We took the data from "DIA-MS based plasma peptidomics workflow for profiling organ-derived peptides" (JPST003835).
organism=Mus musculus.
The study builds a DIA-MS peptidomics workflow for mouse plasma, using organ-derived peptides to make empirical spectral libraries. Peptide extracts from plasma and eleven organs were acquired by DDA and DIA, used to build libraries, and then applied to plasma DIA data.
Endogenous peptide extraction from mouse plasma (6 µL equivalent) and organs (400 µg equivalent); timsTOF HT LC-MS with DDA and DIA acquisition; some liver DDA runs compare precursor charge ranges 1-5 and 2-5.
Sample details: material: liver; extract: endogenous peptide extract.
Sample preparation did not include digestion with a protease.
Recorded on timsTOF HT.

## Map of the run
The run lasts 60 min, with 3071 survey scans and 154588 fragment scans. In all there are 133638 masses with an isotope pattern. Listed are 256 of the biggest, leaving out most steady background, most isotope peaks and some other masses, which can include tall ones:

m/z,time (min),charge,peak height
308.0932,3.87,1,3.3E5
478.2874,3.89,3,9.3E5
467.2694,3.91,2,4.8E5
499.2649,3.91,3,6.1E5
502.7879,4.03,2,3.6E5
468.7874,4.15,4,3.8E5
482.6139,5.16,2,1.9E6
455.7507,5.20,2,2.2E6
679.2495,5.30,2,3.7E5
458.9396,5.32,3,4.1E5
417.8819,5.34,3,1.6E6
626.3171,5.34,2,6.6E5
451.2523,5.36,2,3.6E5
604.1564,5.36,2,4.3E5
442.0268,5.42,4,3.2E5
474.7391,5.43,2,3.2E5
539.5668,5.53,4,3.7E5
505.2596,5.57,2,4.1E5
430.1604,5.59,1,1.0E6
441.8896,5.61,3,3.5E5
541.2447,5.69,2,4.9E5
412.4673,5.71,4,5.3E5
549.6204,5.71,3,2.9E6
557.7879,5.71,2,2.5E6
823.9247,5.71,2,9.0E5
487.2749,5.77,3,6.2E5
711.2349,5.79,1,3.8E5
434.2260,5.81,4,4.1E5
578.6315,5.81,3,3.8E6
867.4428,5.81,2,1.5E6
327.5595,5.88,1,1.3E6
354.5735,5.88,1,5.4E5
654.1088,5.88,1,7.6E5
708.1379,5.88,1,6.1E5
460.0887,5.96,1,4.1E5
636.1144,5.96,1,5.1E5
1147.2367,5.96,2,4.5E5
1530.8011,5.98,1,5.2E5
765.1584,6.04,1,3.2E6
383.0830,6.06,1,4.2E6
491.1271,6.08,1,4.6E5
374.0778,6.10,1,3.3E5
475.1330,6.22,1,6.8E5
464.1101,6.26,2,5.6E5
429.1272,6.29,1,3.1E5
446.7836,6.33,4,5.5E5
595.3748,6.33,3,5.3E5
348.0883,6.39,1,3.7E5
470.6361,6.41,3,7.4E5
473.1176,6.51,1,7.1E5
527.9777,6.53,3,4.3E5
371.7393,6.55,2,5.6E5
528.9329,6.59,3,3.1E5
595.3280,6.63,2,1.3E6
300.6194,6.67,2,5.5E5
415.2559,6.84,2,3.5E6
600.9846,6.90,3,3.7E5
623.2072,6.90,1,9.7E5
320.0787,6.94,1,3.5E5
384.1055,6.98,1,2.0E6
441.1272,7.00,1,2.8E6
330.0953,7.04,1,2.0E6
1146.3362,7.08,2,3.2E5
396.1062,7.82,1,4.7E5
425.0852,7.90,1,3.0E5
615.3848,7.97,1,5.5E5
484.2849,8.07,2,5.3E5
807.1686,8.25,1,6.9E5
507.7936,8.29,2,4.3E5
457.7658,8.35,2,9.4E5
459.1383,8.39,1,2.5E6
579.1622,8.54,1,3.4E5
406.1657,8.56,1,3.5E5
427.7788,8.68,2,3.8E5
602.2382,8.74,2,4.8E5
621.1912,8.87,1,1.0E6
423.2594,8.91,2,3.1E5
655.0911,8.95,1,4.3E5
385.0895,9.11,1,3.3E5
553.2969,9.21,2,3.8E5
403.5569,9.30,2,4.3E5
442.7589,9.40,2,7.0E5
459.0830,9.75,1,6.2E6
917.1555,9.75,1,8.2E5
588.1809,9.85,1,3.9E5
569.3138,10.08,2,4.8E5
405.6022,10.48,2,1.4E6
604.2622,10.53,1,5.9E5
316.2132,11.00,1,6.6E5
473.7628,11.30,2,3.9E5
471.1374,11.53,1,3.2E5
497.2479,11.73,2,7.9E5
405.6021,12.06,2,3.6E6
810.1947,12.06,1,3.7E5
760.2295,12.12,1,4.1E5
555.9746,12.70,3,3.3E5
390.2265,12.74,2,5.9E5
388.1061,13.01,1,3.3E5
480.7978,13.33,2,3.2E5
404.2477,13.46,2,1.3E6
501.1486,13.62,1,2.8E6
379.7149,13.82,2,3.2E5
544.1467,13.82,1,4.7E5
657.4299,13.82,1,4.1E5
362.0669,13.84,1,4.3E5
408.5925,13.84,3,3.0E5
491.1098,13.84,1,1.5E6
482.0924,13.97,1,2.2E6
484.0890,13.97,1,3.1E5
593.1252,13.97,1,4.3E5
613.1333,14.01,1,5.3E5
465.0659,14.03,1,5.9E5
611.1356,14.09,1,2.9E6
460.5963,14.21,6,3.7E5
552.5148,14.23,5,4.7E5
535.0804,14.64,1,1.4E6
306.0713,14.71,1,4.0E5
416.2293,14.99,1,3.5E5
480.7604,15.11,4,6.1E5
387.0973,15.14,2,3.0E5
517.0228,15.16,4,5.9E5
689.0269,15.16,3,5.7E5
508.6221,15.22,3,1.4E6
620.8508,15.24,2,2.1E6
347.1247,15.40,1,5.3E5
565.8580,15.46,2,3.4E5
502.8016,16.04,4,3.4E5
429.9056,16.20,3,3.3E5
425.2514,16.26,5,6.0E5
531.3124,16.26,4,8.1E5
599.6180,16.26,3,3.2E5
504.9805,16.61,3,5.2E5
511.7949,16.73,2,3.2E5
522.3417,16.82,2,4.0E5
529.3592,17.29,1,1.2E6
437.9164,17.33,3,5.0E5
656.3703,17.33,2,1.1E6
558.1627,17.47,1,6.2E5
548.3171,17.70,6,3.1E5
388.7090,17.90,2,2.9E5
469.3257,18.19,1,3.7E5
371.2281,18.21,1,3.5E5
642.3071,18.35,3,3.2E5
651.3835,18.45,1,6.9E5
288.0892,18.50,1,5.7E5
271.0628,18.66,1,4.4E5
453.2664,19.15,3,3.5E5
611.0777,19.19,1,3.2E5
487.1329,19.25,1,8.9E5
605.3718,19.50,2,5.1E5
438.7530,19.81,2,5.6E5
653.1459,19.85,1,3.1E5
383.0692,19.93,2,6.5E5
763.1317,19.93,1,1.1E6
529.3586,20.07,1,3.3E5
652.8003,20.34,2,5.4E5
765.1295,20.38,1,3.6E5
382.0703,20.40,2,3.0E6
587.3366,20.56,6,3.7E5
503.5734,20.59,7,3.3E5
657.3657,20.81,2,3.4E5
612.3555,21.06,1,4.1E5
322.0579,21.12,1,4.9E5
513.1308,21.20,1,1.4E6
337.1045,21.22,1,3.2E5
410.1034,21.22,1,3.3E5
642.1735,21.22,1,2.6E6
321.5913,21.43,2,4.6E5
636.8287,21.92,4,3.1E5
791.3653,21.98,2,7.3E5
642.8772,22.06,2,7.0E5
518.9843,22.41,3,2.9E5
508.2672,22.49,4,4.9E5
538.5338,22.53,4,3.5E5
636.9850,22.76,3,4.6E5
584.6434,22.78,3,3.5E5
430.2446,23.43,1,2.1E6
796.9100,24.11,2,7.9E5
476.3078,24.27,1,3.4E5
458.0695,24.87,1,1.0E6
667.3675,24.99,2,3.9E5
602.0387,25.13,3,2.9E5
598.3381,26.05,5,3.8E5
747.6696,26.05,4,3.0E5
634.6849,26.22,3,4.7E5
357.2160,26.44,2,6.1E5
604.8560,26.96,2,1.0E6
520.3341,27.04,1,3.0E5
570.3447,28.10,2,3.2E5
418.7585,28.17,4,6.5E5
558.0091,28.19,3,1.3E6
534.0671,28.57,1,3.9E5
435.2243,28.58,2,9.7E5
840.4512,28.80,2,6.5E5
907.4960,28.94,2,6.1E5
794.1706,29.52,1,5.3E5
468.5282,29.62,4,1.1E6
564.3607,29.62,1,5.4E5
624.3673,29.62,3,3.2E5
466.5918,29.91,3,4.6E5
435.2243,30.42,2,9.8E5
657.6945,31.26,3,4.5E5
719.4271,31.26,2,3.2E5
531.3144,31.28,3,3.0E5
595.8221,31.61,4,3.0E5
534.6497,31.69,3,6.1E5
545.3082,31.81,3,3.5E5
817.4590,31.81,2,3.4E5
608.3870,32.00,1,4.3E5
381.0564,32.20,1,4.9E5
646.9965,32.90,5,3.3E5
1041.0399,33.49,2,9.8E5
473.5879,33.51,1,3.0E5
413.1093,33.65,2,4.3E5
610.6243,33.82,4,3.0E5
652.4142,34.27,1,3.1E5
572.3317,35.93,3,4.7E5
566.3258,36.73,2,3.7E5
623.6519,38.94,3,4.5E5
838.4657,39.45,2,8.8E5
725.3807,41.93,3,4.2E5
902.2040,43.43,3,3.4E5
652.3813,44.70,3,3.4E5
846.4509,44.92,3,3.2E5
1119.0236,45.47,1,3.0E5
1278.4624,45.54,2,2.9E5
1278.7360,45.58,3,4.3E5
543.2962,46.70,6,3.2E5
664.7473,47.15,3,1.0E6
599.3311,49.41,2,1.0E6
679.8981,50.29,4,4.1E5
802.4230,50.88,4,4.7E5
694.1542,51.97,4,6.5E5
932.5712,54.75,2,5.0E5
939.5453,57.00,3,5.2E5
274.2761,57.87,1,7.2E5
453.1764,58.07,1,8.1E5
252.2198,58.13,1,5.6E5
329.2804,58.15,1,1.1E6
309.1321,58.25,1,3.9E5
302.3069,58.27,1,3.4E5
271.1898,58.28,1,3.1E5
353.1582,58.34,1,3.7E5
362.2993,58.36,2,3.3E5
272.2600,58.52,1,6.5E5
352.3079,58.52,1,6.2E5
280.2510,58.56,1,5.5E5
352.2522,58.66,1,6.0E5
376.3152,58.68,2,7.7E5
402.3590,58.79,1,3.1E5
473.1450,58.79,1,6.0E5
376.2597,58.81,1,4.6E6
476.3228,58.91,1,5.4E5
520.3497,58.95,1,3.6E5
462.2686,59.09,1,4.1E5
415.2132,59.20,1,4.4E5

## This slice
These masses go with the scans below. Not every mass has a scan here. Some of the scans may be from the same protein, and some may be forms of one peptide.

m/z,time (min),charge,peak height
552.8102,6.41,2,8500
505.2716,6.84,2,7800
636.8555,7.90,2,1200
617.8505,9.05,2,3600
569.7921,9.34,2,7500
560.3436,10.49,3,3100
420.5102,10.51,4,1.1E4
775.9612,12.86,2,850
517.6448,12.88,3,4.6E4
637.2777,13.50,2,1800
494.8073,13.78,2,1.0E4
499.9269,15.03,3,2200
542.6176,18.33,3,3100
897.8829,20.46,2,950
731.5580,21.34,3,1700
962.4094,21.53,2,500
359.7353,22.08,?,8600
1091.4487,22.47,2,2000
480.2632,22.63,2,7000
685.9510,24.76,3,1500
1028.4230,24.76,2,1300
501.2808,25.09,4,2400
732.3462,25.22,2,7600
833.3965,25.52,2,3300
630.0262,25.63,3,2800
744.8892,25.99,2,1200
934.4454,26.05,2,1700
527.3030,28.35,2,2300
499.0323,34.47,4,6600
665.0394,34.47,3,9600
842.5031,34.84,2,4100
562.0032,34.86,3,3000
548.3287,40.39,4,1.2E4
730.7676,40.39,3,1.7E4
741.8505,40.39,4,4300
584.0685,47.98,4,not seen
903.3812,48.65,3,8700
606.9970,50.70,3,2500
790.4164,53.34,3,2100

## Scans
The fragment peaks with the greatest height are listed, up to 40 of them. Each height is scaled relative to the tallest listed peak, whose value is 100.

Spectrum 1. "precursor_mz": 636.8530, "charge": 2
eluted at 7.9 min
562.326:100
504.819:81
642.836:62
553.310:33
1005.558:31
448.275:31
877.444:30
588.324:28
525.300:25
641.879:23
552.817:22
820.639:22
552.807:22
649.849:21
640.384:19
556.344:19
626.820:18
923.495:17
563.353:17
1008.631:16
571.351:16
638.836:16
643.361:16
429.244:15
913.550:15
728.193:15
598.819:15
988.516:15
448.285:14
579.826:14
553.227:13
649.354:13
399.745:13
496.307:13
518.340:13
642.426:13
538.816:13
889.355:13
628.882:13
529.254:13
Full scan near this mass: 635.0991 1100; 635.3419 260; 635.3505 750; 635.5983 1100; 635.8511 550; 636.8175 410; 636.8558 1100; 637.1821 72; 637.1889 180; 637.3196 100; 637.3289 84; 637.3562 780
Ranking: {"PAVKEKGGKLDM": "very high"}
Fragment assignments:
- 562.326: b11++
- 504.819: b10++
- 1005.558: y9
- 448.275: b9++
- 877.444: y8
- 588.324: y11++
- 525.300: b5
- 552.807: y10++
- 1008.631: b10
- 988.516: y9-NH3
- 496.307: b10-NH3++

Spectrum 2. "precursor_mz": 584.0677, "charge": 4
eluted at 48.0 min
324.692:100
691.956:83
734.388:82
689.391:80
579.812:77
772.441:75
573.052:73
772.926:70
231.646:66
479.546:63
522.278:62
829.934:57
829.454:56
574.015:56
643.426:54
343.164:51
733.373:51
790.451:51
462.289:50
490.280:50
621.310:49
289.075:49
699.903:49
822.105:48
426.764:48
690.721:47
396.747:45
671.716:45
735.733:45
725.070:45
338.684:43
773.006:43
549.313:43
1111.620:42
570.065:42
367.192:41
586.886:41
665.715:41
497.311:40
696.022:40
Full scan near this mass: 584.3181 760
Ranking: {"LRGYWGGPAFLRKLFHLGMN": "high"}
Fragment assignments:
- 579.812: p-NH3++++
- 772.441: y13++
- 829.454: y15++
- 733.373: b6
- 490.280: b4
- 690.721: b18+++
- 671.716: b17+++
- 338.684: b5++
- 367.192: b6++

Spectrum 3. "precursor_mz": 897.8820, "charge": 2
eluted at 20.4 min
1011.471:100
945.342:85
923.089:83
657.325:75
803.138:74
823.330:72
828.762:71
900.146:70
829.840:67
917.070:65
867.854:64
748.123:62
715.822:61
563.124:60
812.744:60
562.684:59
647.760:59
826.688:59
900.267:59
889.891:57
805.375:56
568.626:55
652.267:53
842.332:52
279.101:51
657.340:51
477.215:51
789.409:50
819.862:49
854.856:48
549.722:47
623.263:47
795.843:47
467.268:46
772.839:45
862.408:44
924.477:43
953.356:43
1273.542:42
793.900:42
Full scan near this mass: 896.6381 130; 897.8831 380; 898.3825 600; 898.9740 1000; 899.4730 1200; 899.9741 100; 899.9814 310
Ranking: {"YDSGVEEDGWPRQADA": "high"}
Fragment assignments:
- 657.325: y6
- 279.101: b2
- 795.843: b14++
- 1273.542: y11

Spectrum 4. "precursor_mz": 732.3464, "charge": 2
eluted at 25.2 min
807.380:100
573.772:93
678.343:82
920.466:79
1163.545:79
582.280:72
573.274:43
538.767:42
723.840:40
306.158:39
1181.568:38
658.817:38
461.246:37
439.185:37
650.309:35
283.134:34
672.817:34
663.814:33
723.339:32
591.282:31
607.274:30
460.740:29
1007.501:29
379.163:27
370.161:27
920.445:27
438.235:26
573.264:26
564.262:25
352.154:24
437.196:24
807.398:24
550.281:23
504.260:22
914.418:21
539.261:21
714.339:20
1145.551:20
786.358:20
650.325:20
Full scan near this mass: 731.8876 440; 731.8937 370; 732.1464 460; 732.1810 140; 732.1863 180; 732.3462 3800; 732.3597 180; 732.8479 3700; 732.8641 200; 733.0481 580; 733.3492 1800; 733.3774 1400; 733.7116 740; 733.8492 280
Ranking: {"PAHMLQEISSSYT": "very high"}
Fragment assignments:
- 807.380: b7
- 678.343: b6
- 920.466: b8
- 1163.545: b11-H2O
- 582.280: b11-H2O++
- 538.767: b10-H2O++
- 723.840: p-NH3++
- 306.158: b3
- 1181.568: b11
- 439.185: y4-H2O
- 283.134: y2
- 672.817: b12++
- 663.814: b12-H2O++
- 723.339: p-H2O++
- 591.282: b11++
- 460.740: b8++
- 1007.501: b9
- 370.161: y3
- 352.154: y3-H2O
- 437.196: b4
- 550.281: b5
- 504.260: b9++
- 914.418: y8
- 539.261: b10-NH3++
- 786.358: y7

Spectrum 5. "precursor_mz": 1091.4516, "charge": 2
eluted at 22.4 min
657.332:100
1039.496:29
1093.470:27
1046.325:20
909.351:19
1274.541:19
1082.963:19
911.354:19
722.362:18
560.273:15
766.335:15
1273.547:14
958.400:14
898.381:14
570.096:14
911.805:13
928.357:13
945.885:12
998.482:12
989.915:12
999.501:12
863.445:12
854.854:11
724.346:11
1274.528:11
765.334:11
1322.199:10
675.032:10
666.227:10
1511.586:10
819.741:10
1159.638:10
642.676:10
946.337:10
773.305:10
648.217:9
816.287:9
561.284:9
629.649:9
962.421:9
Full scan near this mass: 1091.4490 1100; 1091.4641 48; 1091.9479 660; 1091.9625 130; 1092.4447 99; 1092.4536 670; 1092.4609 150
Relative to scan 3, the neutral mass is about 387.14 Da heavier. Recurring here: scan 3's y6 and y11. Moved by the same mass: that scan's b2 to 666.227 (b5 here).
Ranking: {"EEEYDSGVEEDGWPRQADA": "high"}
Fragment assignments:
- 657.332: y6
- 909.351: b8
- 1274.541: y11 13C
- 1273.547: y11
- 666.227: b5
- 648.217: b5-H2O

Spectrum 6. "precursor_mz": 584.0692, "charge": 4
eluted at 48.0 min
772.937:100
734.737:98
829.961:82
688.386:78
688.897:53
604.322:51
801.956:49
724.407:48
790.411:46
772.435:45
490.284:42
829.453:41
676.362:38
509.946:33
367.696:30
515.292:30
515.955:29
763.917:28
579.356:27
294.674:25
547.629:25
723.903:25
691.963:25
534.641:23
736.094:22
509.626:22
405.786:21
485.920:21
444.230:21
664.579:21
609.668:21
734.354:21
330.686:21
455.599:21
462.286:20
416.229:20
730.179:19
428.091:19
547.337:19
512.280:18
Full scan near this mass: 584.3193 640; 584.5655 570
The same precursor as scan 2 and at about the same time. The peaks in common include that scan's b4, y13++ and y15++.
Ranking: {"LRGYWGGPAFLRKLFHLGMN": "high"}
Fragment assignments:
- 688.386: y11++
- 790.411: b7
- 772.435: y13++
- 490.284: b4
- 829.453: y15++
- 676.362: b5
- 515.292: y13+++
- 763.917: y13-NH3++
- 723.903: y12++
- 444.230: b8++
- 462.286: a4

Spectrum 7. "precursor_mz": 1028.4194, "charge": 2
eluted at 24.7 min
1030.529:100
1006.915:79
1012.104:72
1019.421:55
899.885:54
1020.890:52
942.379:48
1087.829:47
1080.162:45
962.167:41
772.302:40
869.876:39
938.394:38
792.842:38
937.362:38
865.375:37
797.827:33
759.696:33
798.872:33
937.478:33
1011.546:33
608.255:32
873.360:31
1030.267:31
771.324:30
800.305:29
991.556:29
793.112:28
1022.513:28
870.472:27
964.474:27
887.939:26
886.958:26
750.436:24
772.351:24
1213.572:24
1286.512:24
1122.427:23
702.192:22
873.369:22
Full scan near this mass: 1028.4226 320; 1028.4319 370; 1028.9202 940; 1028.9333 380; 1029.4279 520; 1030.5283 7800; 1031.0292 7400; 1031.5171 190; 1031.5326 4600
Ranking: {"TASYFDDHPNHPFTDEY": "high"}
Fragment assignments:
- 1019.421: p-H2O++
- 942.379: y15++
- 937.362: b8
- 873.360: b15++
- 771.324: y6
- 800.305: b7

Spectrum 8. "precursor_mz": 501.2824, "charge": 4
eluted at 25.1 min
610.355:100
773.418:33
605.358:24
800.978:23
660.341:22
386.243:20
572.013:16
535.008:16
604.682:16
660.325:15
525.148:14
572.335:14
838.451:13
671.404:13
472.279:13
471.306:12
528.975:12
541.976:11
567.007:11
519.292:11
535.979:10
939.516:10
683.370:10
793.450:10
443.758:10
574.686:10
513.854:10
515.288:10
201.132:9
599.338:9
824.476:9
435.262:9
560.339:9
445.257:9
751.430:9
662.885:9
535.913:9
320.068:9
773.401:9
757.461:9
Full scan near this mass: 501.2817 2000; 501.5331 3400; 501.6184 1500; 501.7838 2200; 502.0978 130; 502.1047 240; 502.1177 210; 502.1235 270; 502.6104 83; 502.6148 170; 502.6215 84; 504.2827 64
Ranking: {"(+42.01)-MDLSGVKKKSLLGVKENN": "very high"}
Fragment assignments:
- 610.355: y17+++
- 773.418: y7
- 800.978: y15++
- 572.013: y16+++
- 660.325: y6
- 443.758: y8++
- 515.288: b9++
- 662.885: b12-H2O++
- 773.401: b7
- 757.461: y14++

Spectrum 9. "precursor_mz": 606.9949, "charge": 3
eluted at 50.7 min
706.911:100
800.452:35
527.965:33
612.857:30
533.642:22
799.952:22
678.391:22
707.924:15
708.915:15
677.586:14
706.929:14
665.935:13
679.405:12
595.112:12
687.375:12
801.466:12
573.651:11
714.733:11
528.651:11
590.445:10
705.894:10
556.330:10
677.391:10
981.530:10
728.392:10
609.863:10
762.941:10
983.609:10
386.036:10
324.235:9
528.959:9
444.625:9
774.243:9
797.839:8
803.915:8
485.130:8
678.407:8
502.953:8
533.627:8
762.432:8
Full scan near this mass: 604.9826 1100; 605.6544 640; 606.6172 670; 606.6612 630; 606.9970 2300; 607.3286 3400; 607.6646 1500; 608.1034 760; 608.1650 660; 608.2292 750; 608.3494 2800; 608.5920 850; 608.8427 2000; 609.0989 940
Ranking: {"GYWGGPAFLRKLFHLG": "high"}
Fragment assignments:
- 706.911: y13++
- 800.452: y14++ 13C
- 799.952: y14++
- 983.609: y8
- 678.407: y12++

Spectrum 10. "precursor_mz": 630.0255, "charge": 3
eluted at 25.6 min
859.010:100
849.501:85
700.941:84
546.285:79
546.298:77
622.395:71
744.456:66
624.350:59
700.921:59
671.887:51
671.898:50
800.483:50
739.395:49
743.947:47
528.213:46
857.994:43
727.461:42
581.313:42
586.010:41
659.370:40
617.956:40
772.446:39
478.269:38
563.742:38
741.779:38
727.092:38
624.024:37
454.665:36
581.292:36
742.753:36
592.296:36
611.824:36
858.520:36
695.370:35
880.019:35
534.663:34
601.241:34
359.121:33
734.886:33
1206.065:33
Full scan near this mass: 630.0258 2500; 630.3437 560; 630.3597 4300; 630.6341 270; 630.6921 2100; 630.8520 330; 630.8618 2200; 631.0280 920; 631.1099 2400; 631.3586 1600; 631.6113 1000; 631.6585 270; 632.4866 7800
Relative to scan 8, the neutral mass is about 114.05 Da lighter. Shifted by that mass, divided by the ion's charge: that scan's y6 to 546.285 (y5 here), y7 to 659.370 (y6 here), y15++ to 743.947 (y14++ here).
Ranking: {"(+42.01)-MDLSGVKKKSLLGVKEN": "high"}
Fragment assignments:
- 849.501: y16-NH3++
- 546.285: y5
- 622.395: y11++
- 624.350: p-NH3+++
- 671.887: b12++
- 800.483: y15++
- 743.947: y14++
- 528.213: b5-H2O
- 857.994: y16++
- 659.370: y6
- 772.446: y7
- 624.024: p-H2O+++

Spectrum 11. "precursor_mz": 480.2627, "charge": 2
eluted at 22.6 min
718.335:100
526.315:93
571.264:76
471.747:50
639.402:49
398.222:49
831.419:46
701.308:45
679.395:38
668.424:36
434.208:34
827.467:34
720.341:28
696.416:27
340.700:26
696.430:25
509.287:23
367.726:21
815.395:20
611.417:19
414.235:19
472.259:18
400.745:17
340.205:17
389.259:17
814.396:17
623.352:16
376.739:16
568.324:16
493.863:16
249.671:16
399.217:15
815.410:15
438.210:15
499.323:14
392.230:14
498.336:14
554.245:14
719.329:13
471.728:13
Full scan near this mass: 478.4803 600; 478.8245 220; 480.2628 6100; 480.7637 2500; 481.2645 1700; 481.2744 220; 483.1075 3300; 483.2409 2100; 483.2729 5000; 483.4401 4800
Ranking: {"KLFHLGMN": "very high"}
Fragment assignments:
- 718.335: y6
- 526.315: b4
- 571.264: y5
- 471.747: p-NH3++
- 639.402: b5
- 398.222: int(LFH)
- 831.419: y7
- 701.308: y6-NH3
- 679.395: b6-NH3
- 668.424: a6
- 434.208: y4
- 827.467: b7
- 696.416: b6
- 509.287: b4-NH3
- 414.235: b7++
- 340.205: b6-NH3++
- 389.259: b3
- 814.396: y7-NH3
- 554.245: y5-NH3

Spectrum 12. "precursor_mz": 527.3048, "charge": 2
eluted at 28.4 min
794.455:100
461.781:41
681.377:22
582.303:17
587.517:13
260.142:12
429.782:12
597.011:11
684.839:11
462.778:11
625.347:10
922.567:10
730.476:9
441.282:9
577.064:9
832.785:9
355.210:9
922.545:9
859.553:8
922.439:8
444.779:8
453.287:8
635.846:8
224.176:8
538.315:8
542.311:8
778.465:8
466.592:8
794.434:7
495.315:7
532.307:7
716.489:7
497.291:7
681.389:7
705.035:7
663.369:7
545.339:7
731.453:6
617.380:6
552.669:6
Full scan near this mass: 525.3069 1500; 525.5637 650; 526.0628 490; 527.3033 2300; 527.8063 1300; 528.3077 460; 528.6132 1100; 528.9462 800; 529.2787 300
Ranking: {"MKLVRFLM(+15.99)": "very high"}
Fragment assignments:
- 794.455: y6
- 461.781: y7++
- 681.377: y5
- 582.303: y4
- 260.142: b2
- 429.782: y7-CH4SO++
- 355.210: b3-H2O
- 922.545: y7
- 444.779: b7++
- 617.380: y5-CH4SO

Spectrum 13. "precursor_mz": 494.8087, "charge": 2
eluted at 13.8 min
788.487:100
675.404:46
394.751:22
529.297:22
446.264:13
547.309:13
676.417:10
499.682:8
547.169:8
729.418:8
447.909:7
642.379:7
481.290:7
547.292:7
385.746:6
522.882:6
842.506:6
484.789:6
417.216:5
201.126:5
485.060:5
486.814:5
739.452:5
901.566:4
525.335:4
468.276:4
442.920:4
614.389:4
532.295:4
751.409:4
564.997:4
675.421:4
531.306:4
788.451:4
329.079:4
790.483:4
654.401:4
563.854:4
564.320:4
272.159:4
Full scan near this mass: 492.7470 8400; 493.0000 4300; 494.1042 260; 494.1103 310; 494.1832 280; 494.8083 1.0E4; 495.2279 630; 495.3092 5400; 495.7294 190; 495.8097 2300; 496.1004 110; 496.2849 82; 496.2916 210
Ranking: {"SILKTEGLK": "very high"}
Fragment assignments:
- 788.487: y7
- 675.404: y6
- 394.751: y7++
- 529.297: y5-H2O
- 446.264: y4
- 547.309: y5
- 729.418: b7
- 385.746: y7-H2O++
- 842.506: b8
- 201.126: b2
- 901.566: y8
- 525.335: b5-H2O

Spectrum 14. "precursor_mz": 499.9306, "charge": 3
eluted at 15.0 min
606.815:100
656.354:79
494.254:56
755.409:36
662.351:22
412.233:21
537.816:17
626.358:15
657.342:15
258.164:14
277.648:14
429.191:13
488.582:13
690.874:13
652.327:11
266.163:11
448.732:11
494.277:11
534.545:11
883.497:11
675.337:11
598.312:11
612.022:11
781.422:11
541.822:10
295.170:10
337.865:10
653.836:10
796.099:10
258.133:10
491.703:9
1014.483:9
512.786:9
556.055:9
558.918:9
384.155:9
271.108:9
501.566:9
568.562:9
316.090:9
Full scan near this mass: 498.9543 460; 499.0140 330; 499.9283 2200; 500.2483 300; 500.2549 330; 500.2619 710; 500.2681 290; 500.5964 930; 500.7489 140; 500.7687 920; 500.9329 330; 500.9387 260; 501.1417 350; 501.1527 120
Ranking: {"WVDVDKETLQHK": "very high"}
Fragment assignments:
- 606.815: y10++
- 656.354: y11++
- 494.254: p-NH3+++
- 755.409: y6
- 412.233: y3
- 626.358: y5
- 258.164: a2
- 266.163: y2-H2O
- 883.497: y7
- 598.312: y10-NH3++

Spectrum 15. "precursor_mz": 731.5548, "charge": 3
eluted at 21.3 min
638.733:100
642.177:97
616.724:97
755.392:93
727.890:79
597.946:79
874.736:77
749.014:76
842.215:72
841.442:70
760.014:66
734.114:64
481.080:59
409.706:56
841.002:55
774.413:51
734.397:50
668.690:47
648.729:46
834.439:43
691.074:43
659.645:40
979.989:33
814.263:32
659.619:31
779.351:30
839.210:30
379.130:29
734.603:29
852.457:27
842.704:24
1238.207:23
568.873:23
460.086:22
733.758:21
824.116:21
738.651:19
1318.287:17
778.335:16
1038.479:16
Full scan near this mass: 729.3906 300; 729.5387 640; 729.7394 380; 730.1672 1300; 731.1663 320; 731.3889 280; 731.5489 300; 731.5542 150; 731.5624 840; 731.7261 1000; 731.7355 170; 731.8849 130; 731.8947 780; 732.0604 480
Ranking: unassigned

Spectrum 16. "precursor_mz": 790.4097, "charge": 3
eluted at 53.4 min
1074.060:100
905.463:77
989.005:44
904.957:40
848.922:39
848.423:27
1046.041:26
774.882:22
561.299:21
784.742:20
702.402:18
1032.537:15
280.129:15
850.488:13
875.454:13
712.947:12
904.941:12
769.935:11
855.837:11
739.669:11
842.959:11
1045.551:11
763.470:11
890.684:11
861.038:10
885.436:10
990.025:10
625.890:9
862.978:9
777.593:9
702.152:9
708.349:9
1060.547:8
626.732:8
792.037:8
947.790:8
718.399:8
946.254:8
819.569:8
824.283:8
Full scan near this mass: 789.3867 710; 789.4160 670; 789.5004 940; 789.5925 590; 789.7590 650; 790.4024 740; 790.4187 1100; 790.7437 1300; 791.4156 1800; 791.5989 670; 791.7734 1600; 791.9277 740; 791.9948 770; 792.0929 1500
Ranking: {"(+42.01)-MNSVSPRVVLNDGHFIPALGFG": "high"}
Fragment assignments:
- 1074.060: b20++
- 905.463: b16++ 13C
- 989.005: b18++
- 904.957: b16++
- 848.922: b15++ 13C
- 848.423: b15++
- 774.882: b14++
- 561.299: y6
- 784.742: p-NH3+++
- 280.129: y3
- 1045.551: b19++

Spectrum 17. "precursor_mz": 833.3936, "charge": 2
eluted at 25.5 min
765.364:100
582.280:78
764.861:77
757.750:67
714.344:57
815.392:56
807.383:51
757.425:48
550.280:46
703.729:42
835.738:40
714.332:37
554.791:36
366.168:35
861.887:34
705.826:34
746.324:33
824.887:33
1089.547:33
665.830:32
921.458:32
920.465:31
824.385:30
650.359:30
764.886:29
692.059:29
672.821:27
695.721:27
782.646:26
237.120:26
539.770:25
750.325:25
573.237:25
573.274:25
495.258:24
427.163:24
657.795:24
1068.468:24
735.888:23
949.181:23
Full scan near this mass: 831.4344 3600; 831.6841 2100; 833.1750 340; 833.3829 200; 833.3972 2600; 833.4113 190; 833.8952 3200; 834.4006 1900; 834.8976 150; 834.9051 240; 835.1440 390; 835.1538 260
Against scan 4, the neutral mass is about 202.09 Da heavier. Shared peaks include scan 4's b5, b7, b8 and b12++.
Ranking: {"PAHMLQEISSSYTTT": "high"}
Fragment assignments:
- 765.364: b14-NH3++
- 582.280: b11-H2O++
- 764.861: b14-H2O++
- 807.383: b7
- 550.280: b5
- 714.332: b13-H2O++
- 366.168: int(YTT)
- 746.324: y7
- 824.887: p-NH3++
- 920.465: b8
- 824.385: p-H2O++
- 672.821: b12++

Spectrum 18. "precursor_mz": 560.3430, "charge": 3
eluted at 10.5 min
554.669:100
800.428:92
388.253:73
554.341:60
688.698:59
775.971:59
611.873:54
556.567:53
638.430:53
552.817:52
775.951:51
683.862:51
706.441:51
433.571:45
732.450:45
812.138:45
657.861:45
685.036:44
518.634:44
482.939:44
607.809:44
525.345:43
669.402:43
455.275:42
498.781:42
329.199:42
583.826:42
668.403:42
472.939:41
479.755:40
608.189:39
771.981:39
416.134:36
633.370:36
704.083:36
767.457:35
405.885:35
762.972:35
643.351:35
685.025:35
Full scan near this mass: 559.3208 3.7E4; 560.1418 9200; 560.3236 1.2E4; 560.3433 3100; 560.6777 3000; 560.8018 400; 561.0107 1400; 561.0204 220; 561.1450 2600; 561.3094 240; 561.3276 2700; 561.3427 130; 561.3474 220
Ranking: {"KSKNGIYLHLKKLH": "high"}
Fragment assignments:
- 554.669: p-NH3+++
- 388.253: y6++
- 554.341: p-H2O+++
- 775.971: y13++
- 638.430: y5
- 732.450: y12++
- 525.345: y4
- 668.403: y11++
- 633.370: b11-NH3++
- 767.457: y13-NH3++

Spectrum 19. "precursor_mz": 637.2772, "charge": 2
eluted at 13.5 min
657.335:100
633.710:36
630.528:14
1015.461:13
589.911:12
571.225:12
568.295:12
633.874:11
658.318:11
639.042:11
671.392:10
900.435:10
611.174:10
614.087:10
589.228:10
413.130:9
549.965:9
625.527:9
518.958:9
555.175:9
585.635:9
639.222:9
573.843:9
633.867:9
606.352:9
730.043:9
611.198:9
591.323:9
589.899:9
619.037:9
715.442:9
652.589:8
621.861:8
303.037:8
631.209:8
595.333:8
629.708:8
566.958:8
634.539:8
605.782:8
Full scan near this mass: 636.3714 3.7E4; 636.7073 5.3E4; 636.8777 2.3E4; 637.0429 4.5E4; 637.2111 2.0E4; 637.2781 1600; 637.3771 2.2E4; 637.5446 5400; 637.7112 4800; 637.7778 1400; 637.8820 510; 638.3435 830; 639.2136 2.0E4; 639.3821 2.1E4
Ranking: {"EEDGWPRQADA": "high"}
Fragment assignments:
- 657.335: y6
- 1015.461: y9
- 568.295: int(WPRQ)
- 900.435: y8
- 413.130: b4-H2O

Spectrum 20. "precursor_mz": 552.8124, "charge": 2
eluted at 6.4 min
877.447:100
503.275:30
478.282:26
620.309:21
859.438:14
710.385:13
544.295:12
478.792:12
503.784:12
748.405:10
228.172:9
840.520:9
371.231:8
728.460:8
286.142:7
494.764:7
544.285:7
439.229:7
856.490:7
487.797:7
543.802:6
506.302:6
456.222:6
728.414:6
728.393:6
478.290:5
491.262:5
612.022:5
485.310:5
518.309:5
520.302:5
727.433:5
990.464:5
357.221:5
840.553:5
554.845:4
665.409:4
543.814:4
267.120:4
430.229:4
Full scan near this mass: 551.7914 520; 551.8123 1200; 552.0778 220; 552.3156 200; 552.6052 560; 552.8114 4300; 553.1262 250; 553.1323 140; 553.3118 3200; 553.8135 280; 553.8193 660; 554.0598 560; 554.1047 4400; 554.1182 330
Ranking: {"VKEKGGKLDM": "very high"}
Fragment assignments:
- 877.447: y8
- 503.275: y9++
- 478.282: b9++
- 620.309: y6
- 859.438: y8-H2O
- 544.295: p-NH3++
- 748.405: y7
- 228.172: b2
- 494.764: y9-NH3++
- 439.229: y8++
- 543.802: p-H2O++
- 485.310: b4

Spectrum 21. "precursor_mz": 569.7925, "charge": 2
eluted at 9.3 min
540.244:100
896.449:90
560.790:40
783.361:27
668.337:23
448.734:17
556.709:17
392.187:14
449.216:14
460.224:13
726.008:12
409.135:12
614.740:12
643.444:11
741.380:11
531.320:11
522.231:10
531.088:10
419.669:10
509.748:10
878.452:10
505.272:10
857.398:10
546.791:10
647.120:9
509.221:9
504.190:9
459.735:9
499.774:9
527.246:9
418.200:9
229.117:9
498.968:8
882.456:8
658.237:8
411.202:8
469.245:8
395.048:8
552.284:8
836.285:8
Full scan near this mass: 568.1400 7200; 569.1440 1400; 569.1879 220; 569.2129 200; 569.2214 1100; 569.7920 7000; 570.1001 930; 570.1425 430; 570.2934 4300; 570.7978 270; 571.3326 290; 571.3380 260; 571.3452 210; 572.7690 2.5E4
Ranking: {"EILDKPGETH": "very high"}
Fragment assignments:
- 540.244: y5
- 896.449: y8
- 560.790: p-H2O++
- 783.361: y7
- 668.337: y6
- 448.734: y8++
- 392.187: y7++
- 522.231: y5-H2O
- 878.452: y8-H2O
- 505.272: y9++
- 229.117: int(LD)
- 882.456: b8

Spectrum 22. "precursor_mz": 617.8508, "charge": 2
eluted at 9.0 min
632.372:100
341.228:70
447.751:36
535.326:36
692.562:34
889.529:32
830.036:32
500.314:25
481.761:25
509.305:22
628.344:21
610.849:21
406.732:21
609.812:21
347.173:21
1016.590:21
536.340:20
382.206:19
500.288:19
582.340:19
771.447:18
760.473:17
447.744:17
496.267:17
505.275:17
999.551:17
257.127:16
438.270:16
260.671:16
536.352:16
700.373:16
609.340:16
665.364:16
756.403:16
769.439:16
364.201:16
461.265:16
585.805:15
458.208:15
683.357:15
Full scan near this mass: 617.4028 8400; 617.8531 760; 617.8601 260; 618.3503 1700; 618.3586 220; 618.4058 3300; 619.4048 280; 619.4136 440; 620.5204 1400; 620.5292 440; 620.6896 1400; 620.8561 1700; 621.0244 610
Ranking: {"AFQQKPPPPPK": "very high"}
Fragment assignments:
- 632.372: y6
- 535.326: y5
- 347.173: b3
- 1016.590: y9
- 500.288: y9-NH3++
- 582.340: y10++
- 760.473: y7
- 447.744: b8++
- 496.267: b9++
- 999.551: y9-NH3
- 438.270: y4
- 700.373: b6
- 609.340: p-NH3++
- 458.208: b4-NH3
- 683.357: b6-NH3

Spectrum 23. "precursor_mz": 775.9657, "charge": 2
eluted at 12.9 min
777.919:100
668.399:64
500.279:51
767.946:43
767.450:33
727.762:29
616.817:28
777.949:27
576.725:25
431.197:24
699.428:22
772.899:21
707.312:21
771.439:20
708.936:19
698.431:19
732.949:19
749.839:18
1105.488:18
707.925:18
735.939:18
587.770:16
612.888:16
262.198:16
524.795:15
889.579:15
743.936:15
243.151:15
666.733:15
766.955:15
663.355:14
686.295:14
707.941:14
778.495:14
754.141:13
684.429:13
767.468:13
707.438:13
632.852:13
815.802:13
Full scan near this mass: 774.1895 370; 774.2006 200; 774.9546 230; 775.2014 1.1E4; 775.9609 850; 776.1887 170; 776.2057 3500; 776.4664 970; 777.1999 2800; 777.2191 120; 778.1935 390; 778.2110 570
Ranking: {"SKNGIYLHLKKLH": "high"}
Fragment assignments:
- 668.399: y11++
- 500.279: b5
- 767.946: p-NH3++ 13C
- 767.450: p-NH3++
- 698.431: b12++
- 766.955: p-H2O++
- 663.355: b6

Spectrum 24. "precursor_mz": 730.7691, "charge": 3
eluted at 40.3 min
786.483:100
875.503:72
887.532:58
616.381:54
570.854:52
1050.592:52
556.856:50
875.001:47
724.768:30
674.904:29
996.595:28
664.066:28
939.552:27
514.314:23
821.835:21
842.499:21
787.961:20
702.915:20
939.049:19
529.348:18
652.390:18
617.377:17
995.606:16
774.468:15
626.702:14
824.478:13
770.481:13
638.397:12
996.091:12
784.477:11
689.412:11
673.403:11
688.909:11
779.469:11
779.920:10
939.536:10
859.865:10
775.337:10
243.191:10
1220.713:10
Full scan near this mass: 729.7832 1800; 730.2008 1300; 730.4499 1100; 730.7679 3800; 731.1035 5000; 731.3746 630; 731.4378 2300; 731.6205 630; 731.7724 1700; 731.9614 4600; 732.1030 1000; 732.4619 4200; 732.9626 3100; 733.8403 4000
Ranking: {"SILKTEGLKGIYTGLSAGLLR": "very high"}
Fragment assignments:
- 786.483: y8
- 875.503: y17++ 13C
- 887.532: y9
- 616.381: y6
- 570.854: b11++
- 1050.592: y10
- 875.001: y17++
- 724.768: p-H2O+++
- 674.904: y13++
- 664.066: y19+++
- 939.552: y18++ 13C
- 514.314: b10++
- 842.499: b8
- 787.961: b15++
- 702.915: b13++
- 939.049: y18++
- 529.348: y5
- 652.390: b12++
- 995.606: y19++
- 824.478: y16++
- 1220.713: y12

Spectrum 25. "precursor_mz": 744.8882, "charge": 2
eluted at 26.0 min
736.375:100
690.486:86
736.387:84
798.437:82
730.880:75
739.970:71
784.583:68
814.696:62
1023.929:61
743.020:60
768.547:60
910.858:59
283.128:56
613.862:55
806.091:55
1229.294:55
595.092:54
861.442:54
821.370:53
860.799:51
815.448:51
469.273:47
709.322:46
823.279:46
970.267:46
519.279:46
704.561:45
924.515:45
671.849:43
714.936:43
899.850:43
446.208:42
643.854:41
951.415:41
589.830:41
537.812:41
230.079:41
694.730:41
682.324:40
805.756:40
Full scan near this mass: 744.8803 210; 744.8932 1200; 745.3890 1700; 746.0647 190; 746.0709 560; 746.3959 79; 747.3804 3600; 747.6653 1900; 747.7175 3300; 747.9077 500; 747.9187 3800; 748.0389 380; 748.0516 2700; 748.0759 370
Ranking: {"QATYTTTRLGIYT": "low", "PGSRREISSSPTSK": "very low"}
The evidence is split between these peptides.
Fragment assignments for the first candidate:
- 736.375: p-NH3++
- 283.128: y2
- 924.515: y8
- 671.849: y12-H2O++
- 446.208: b4-H2O

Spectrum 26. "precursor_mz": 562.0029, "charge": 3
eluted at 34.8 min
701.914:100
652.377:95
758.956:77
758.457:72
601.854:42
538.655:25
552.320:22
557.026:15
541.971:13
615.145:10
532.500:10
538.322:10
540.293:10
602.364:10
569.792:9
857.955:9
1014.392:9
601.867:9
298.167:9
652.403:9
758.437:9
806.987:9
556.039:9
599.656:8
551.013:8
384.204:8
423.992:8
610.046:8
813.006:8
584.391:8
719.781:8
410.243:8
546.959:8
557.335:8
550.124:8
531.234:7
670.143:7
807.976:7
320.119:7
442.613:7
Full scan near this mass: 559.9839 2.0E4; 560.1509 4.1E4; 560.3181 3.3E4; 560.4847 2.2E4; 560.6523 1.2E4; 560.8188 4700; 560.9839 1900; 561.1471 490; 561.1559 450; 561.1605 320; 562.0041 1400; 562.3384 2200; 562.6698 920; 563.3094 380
Ranking: {"APLVTVVSSPRARLFA": "high"}
Fragment assignments:
- 701.914: y13++
- 652.377: y12++
- 758.956: y14++ 13C
- 758.457: y14++
- 601.854: y11++
- 552.320: y10++
- 538.322: y15+++
- 806.987: y15++

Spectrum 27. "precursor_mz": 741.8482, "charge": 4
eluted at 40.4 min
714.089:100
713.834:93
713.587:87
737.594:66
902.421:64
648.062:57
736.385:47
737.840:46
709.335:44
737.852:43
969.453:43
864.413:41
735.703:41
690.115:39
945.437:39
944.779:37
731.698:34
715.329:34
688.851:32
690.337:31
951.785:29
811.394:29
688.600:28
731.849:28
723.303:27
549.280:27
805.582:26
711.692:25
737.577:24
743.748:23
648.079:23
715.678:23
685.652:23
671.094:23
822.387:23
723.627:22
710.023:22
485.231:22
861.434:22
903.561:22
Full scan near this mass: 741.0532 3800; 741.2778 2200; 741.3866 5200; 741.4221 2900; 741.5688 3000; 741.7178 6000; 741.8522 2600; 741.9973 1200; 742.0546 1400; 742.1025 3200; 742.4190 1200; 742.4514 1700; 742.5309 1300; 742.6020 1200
Ranking: {"(+42.01)-AFDGTWKVDRNENYEKFMEKMGIN": "low"}
Fragment assignments:
- 714.089: y23++++ 13C2
- 713.834: y23++++ 13C
- 713.587: y23++++
- 737.594: p-NH3++++
- 648.062: y21++++
- 737.840: p-NH3++++ 13C
- 737.852: p-NH3++++ 13C
- 969.453: y8
- 944.779: b23+++
- 549.280: y9++
- 822.387: y7
- 485.231: y8++

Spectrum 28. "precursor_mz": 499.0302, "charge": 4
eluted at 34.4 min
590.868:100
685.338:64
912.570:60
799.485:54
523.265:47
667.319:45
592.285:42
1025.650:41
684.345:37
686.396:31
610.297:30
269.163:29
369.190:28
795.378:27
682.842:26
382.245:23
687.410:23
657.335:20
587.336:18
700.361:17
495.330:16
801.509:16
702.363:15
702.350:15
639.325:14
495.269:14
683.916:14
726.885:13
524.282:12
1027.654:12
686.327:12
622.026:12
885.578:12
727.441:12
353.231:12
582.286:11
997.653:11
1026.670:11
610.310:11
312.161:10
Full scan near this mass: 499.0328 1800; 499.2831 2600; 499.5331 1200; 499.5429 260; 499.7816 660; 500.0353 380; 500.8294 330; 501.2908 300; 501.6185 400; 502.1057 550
Ranking: {"ETRPGSGQPVRFSVLLLH": "high"}
Fragment assignments:
- 590.868: y10++
- 685.338: b7
- 523.265: b5-H2O
- 667.319: b7-H2O
- 610.297: b6-H2O
- 269.163: y2
- 369.190: b3-H2O
- 795.378: b8-H2O
- 382.245: y3
- 657.335: a7
- 587.336: int(PVRFS)
- 700.361: b13++
- 495.330: y4
- 622.026: y17+++
- 353.231: int(PVR)

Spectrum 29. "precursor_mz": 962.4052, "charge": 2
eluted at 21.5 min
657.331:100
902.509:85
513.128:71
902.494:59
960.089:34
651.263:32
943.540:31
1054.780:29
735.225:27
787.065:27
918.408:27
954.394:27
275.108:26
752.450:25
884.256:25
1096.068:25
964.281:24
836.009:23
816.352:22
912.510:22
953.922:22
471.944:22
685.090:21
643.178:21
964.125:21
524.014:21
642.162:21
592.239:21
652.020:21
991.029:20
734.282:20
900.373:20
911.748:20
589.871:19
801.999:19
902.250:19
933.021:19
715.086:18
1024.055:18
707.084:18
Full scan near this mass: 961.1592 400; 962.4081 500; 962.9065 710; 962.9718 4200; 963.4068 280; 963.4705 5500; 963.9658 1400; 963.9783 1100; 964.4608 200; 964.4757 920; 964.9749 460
Ranking: {"EYDSGVEEDGWPRQADA": "low"}
Fragment assignments:
- 657.331: y6
- 651.263: b6
- 275.108: b2-H2O
- 816.352: y15++

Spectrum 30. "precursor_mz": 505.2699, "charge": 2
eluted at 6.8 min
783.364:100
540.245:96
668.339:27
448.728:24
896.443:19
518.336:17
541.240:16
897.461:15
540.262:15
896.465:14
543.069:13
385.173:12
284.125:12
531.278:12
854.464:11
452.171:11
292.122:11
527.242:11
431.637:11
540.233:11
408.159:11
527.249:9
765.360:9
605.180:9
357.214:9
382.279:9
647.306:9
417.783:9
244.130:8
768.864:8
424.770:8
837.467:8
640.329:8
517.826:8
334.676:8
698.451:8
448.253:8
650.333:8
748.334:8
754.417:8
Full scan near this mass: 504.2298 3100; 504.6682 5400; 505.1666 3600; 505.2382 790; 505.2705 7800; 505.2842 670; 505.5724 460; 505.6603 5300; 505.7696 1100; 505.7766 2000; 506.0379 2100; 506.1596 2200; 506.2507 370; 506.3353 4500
Against scan 21, the neutral mass is about 129.05 Da lighter. The peaks in common include scan 21's y5, y6, y7, y8 and y8++.
Ranking: {"ILDKPGETH": "very high"}
Fragment assignments:
- 783.364: y7
- 540.245: y5
- 668.339: y6
- 448.728: y8++
- 896.443: y8
- 385.173: int(PGET)
- 284.125: int(PGE)
- 854.464: b8
- 765.360: y7-H2O
- 357.214: int(LDK)
- 244.130: int(DK)
- 334.676: y6++
- 650.333: y6-H2O

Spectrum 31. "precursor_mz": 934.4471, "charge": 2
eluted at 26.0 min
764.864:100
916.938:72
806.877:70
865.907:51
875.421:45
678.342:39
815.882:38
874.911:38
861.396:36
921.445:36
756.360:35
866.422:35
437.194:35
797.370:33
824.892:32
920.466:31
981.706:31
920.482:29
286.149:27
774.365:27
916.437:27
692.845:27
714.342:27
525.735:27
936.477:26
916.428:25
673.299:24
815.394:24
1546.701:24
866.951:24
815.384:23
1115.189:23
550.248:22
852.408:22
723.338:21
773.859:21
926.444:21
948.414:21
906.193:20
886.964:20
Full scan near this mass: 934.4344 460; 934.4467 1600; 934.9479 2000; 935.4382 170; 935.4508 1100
Relative to scan 17, the neutral mass is about 202.11 Da heavier. Shared peaks include scan 17's b8. Moved by the same mass, divided by the ion's charge: scan 17's b12++ to 773.859 (b14++ here), y7 to 948.414 (y9 here).
Ranking: {"PAHMLQEISSSYTTTTT": "very high"}
Fragment assignments:
- 764.864: b14-H2O++
- 865.907: b16-H2O++
- 678.342: b6
- 815.882: b15-NH3++
- 874.911: b16++
- 861.396: y8
- 437.194: b4
- 920.466: b8
- 774.365: y7
- 714.342: b13-H2O++
- 1546.701: b14
- 815.384: b15-H2O++
- 723.338: b13++
- 773.859: b14++
- 948.414: y9

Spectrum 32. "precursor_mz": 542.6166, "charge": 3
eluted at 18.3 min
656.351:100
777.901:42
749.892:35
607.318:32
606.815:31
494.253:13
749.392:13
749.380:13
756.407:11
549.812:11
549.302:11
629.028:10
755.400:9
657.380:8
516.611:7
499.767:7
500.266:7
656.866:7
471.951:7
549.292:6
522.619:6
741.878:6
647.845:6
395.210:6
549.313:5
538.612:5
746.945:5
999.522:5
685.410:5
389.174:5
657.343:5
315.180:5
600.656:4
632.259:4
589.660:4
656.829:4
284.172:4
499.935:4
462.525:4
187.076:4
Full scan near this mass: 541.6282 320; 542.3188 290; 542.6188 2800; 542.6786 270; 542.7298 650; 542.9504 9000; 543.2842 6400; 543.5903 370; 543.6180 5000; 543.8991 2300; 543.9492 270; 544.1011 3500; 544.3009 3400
Against scan 14, the neutral mass is about 128.06 Da heavier. The peaks in common include that scan's y6, y10++ and y11++.
Ranking: {"AGWVDVDKETLQHK": "very high"}
Fragment assignments:
- 656.351: y11++
- 777.901: y13++
- 607.318: y10++ 13C
- 606.815: y10++
- 749.392: y12++
- 549.302: y9++
- 755.400: y6
- 499.767: y8++
- 500.266: y8++ 13C
- 284.172: y2

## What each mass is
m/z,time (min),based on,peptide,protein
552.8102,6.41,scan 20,VKEKGGKLDM,Scd1 (or a close relative)
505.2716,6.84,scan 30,ILDKPGETH,Sqor
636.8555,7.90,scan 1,PAVKEKGGKLDM,Scd1 (or a close relative)
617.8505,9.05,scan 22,AFQQKPPPPPK,Clpx
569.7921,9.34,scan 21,EILDKPGETH,Sqor
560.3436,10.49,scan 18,KSKNGIYLHLKKLH,Cyp4a10
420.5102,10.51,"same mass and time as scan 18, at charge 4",KSKNGIYLHLKKLH,Cyp4a10
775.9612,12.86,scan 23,SKNGIYLHLKKLH,Cyp4a10
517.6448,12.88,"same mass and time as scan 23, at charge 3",SKNGIYLHLKKLH,Cyp4a10
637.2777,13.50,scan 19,EEDGWPRQADA,Clpx
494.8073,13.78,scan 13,SILKTEGLK,Slc25a11
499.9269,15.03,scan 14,WVDVDKETLQHK,Sqor
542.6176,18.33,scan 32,AGWVDVDKETLQHK,Sqor
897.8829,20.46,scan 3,YDSGVEEDGWPRQADA,Clpx
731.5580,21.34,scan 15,not assigned,-
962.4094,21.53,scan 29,EYDSGVEEDGWPRQADA (uncertain),"Clpx, if the peptide is right"
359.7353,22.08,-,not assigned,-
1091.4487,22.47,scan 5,EEEYDSGVEEDGWPRQADA,Clpx
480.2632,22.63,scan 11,KLFHLGMN,Sqor
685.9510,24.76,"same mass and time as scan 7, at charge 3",TASYFDDHPNHPFTDEY,Akr1c14
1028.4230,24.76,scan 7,TASYFDDHPNHPFTDEY,Akr1c14
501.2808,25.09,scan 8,(+42.01)-MDLSGVKKKSLLGVKENN,Rnps1
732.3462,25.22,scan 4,PAHMLQEISSSYT,Scd1
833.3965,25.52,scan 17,PAHMLQEISSSYTTT,Scd1
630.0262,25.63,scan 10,(+42.01)-MDLSGVKKKSLLGVKEN,Rnps1
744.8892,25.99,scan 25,QATYTTTRLGIYT (uncertain),"Slc25a11, if the peptide is right"
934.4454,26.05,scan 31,PAHMLQEISSSYTTTTT,Scd1
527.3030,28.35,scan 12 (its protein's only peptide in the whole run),MKLVRFLM(+15.99),Snrpd1 (rests on one peptide)
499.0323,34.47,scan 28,ETRPGSGQPVRFSVLLLH,Abhd14b
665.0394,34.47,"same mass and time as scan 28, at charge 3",ETRPGSGQPVRFSVLLLH,Abhd14b
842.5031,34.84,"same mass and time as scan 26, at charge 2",APLVTVVSSPRARLFA,Sqor
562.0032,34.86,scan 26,APLVTVVSSPRARLFA,Sqor
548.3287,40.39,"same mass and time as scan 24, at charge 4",SILKTEGLKGIYTGLSAGLLR,Slc25a11
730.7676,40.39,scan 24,SILKTEGLKGIYTGLSAGLLR,Slc25a11
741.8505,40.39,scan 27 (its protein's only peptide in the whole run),(+42.01)-AFDGTWKVDRNENYEKFMEKMGIN (uncertain),"Fabp2, if the peptide is right (rests on one peptide)"
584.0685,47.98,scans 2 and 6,LRGYWGGPAFLRKLFHLGMN,Sqor
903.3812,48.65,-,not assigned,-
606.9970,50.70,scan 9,GYWGGPAFLRKLFHLG,Sqor
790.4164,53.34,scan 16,(+42.01)-MNSVSPRVVLNDGHFIPALGFG,Akr1c14

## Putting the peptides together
- Scans 1, 4, 17, 20 and 31: 5 peptides of Acyl-CoA desaturase 1 (Scd1, P13516). These scans cover residues 2-18 and 187-198 of its 355 residues. 2 of the peptides could also come from a close relative.
- Scans 2, 6, 9, 11, 14, 21, 26, 30 and 32: 8 peptides of Sulfide:quinone oxidoreductase, mitochondrial (Sqor, Q9R112). These scans cover residues 2-17, 276-285, 313-326 and 431-450 of its 450 residues.
- Scans 3, 5, 19 and 22: 4 peptides of ATP-dependent clpX-like chaperone, mitochondrial (Clpx, Q9JHS4). These scans cover residues 161-171 and 613-631 of its 634 residues. Scan 29 may belong here too.
- Scans 7 and 16: 2 peptides of 3-alpha-hydroxysteroid dehydrogenase type 1 (Akr1c14, Q91WT7). These scans cover residues 1-22 and 307-323 of its 323 residues.
- Scans 8 and 10: 2 peptides of RNA-binding protein with serine-rich domain 1 (Rnps1, Q99M28). These scans cover residues 1-18 of its 305 residues.
- Scans 13 and 24: 2 peptides of Mitochondrial 2-oxoglutarate/malate carrier protein (Slc25a11, Q9CR62). These scans cover residues 70-90 of its 314 residues. Scan 25 may belong here too.
- Scans 18 and 23: 2 peptides of Cytochrome P450 4A10 (Cyp4a10, O88833). These scans cover residues 496-509 of its 509 residues.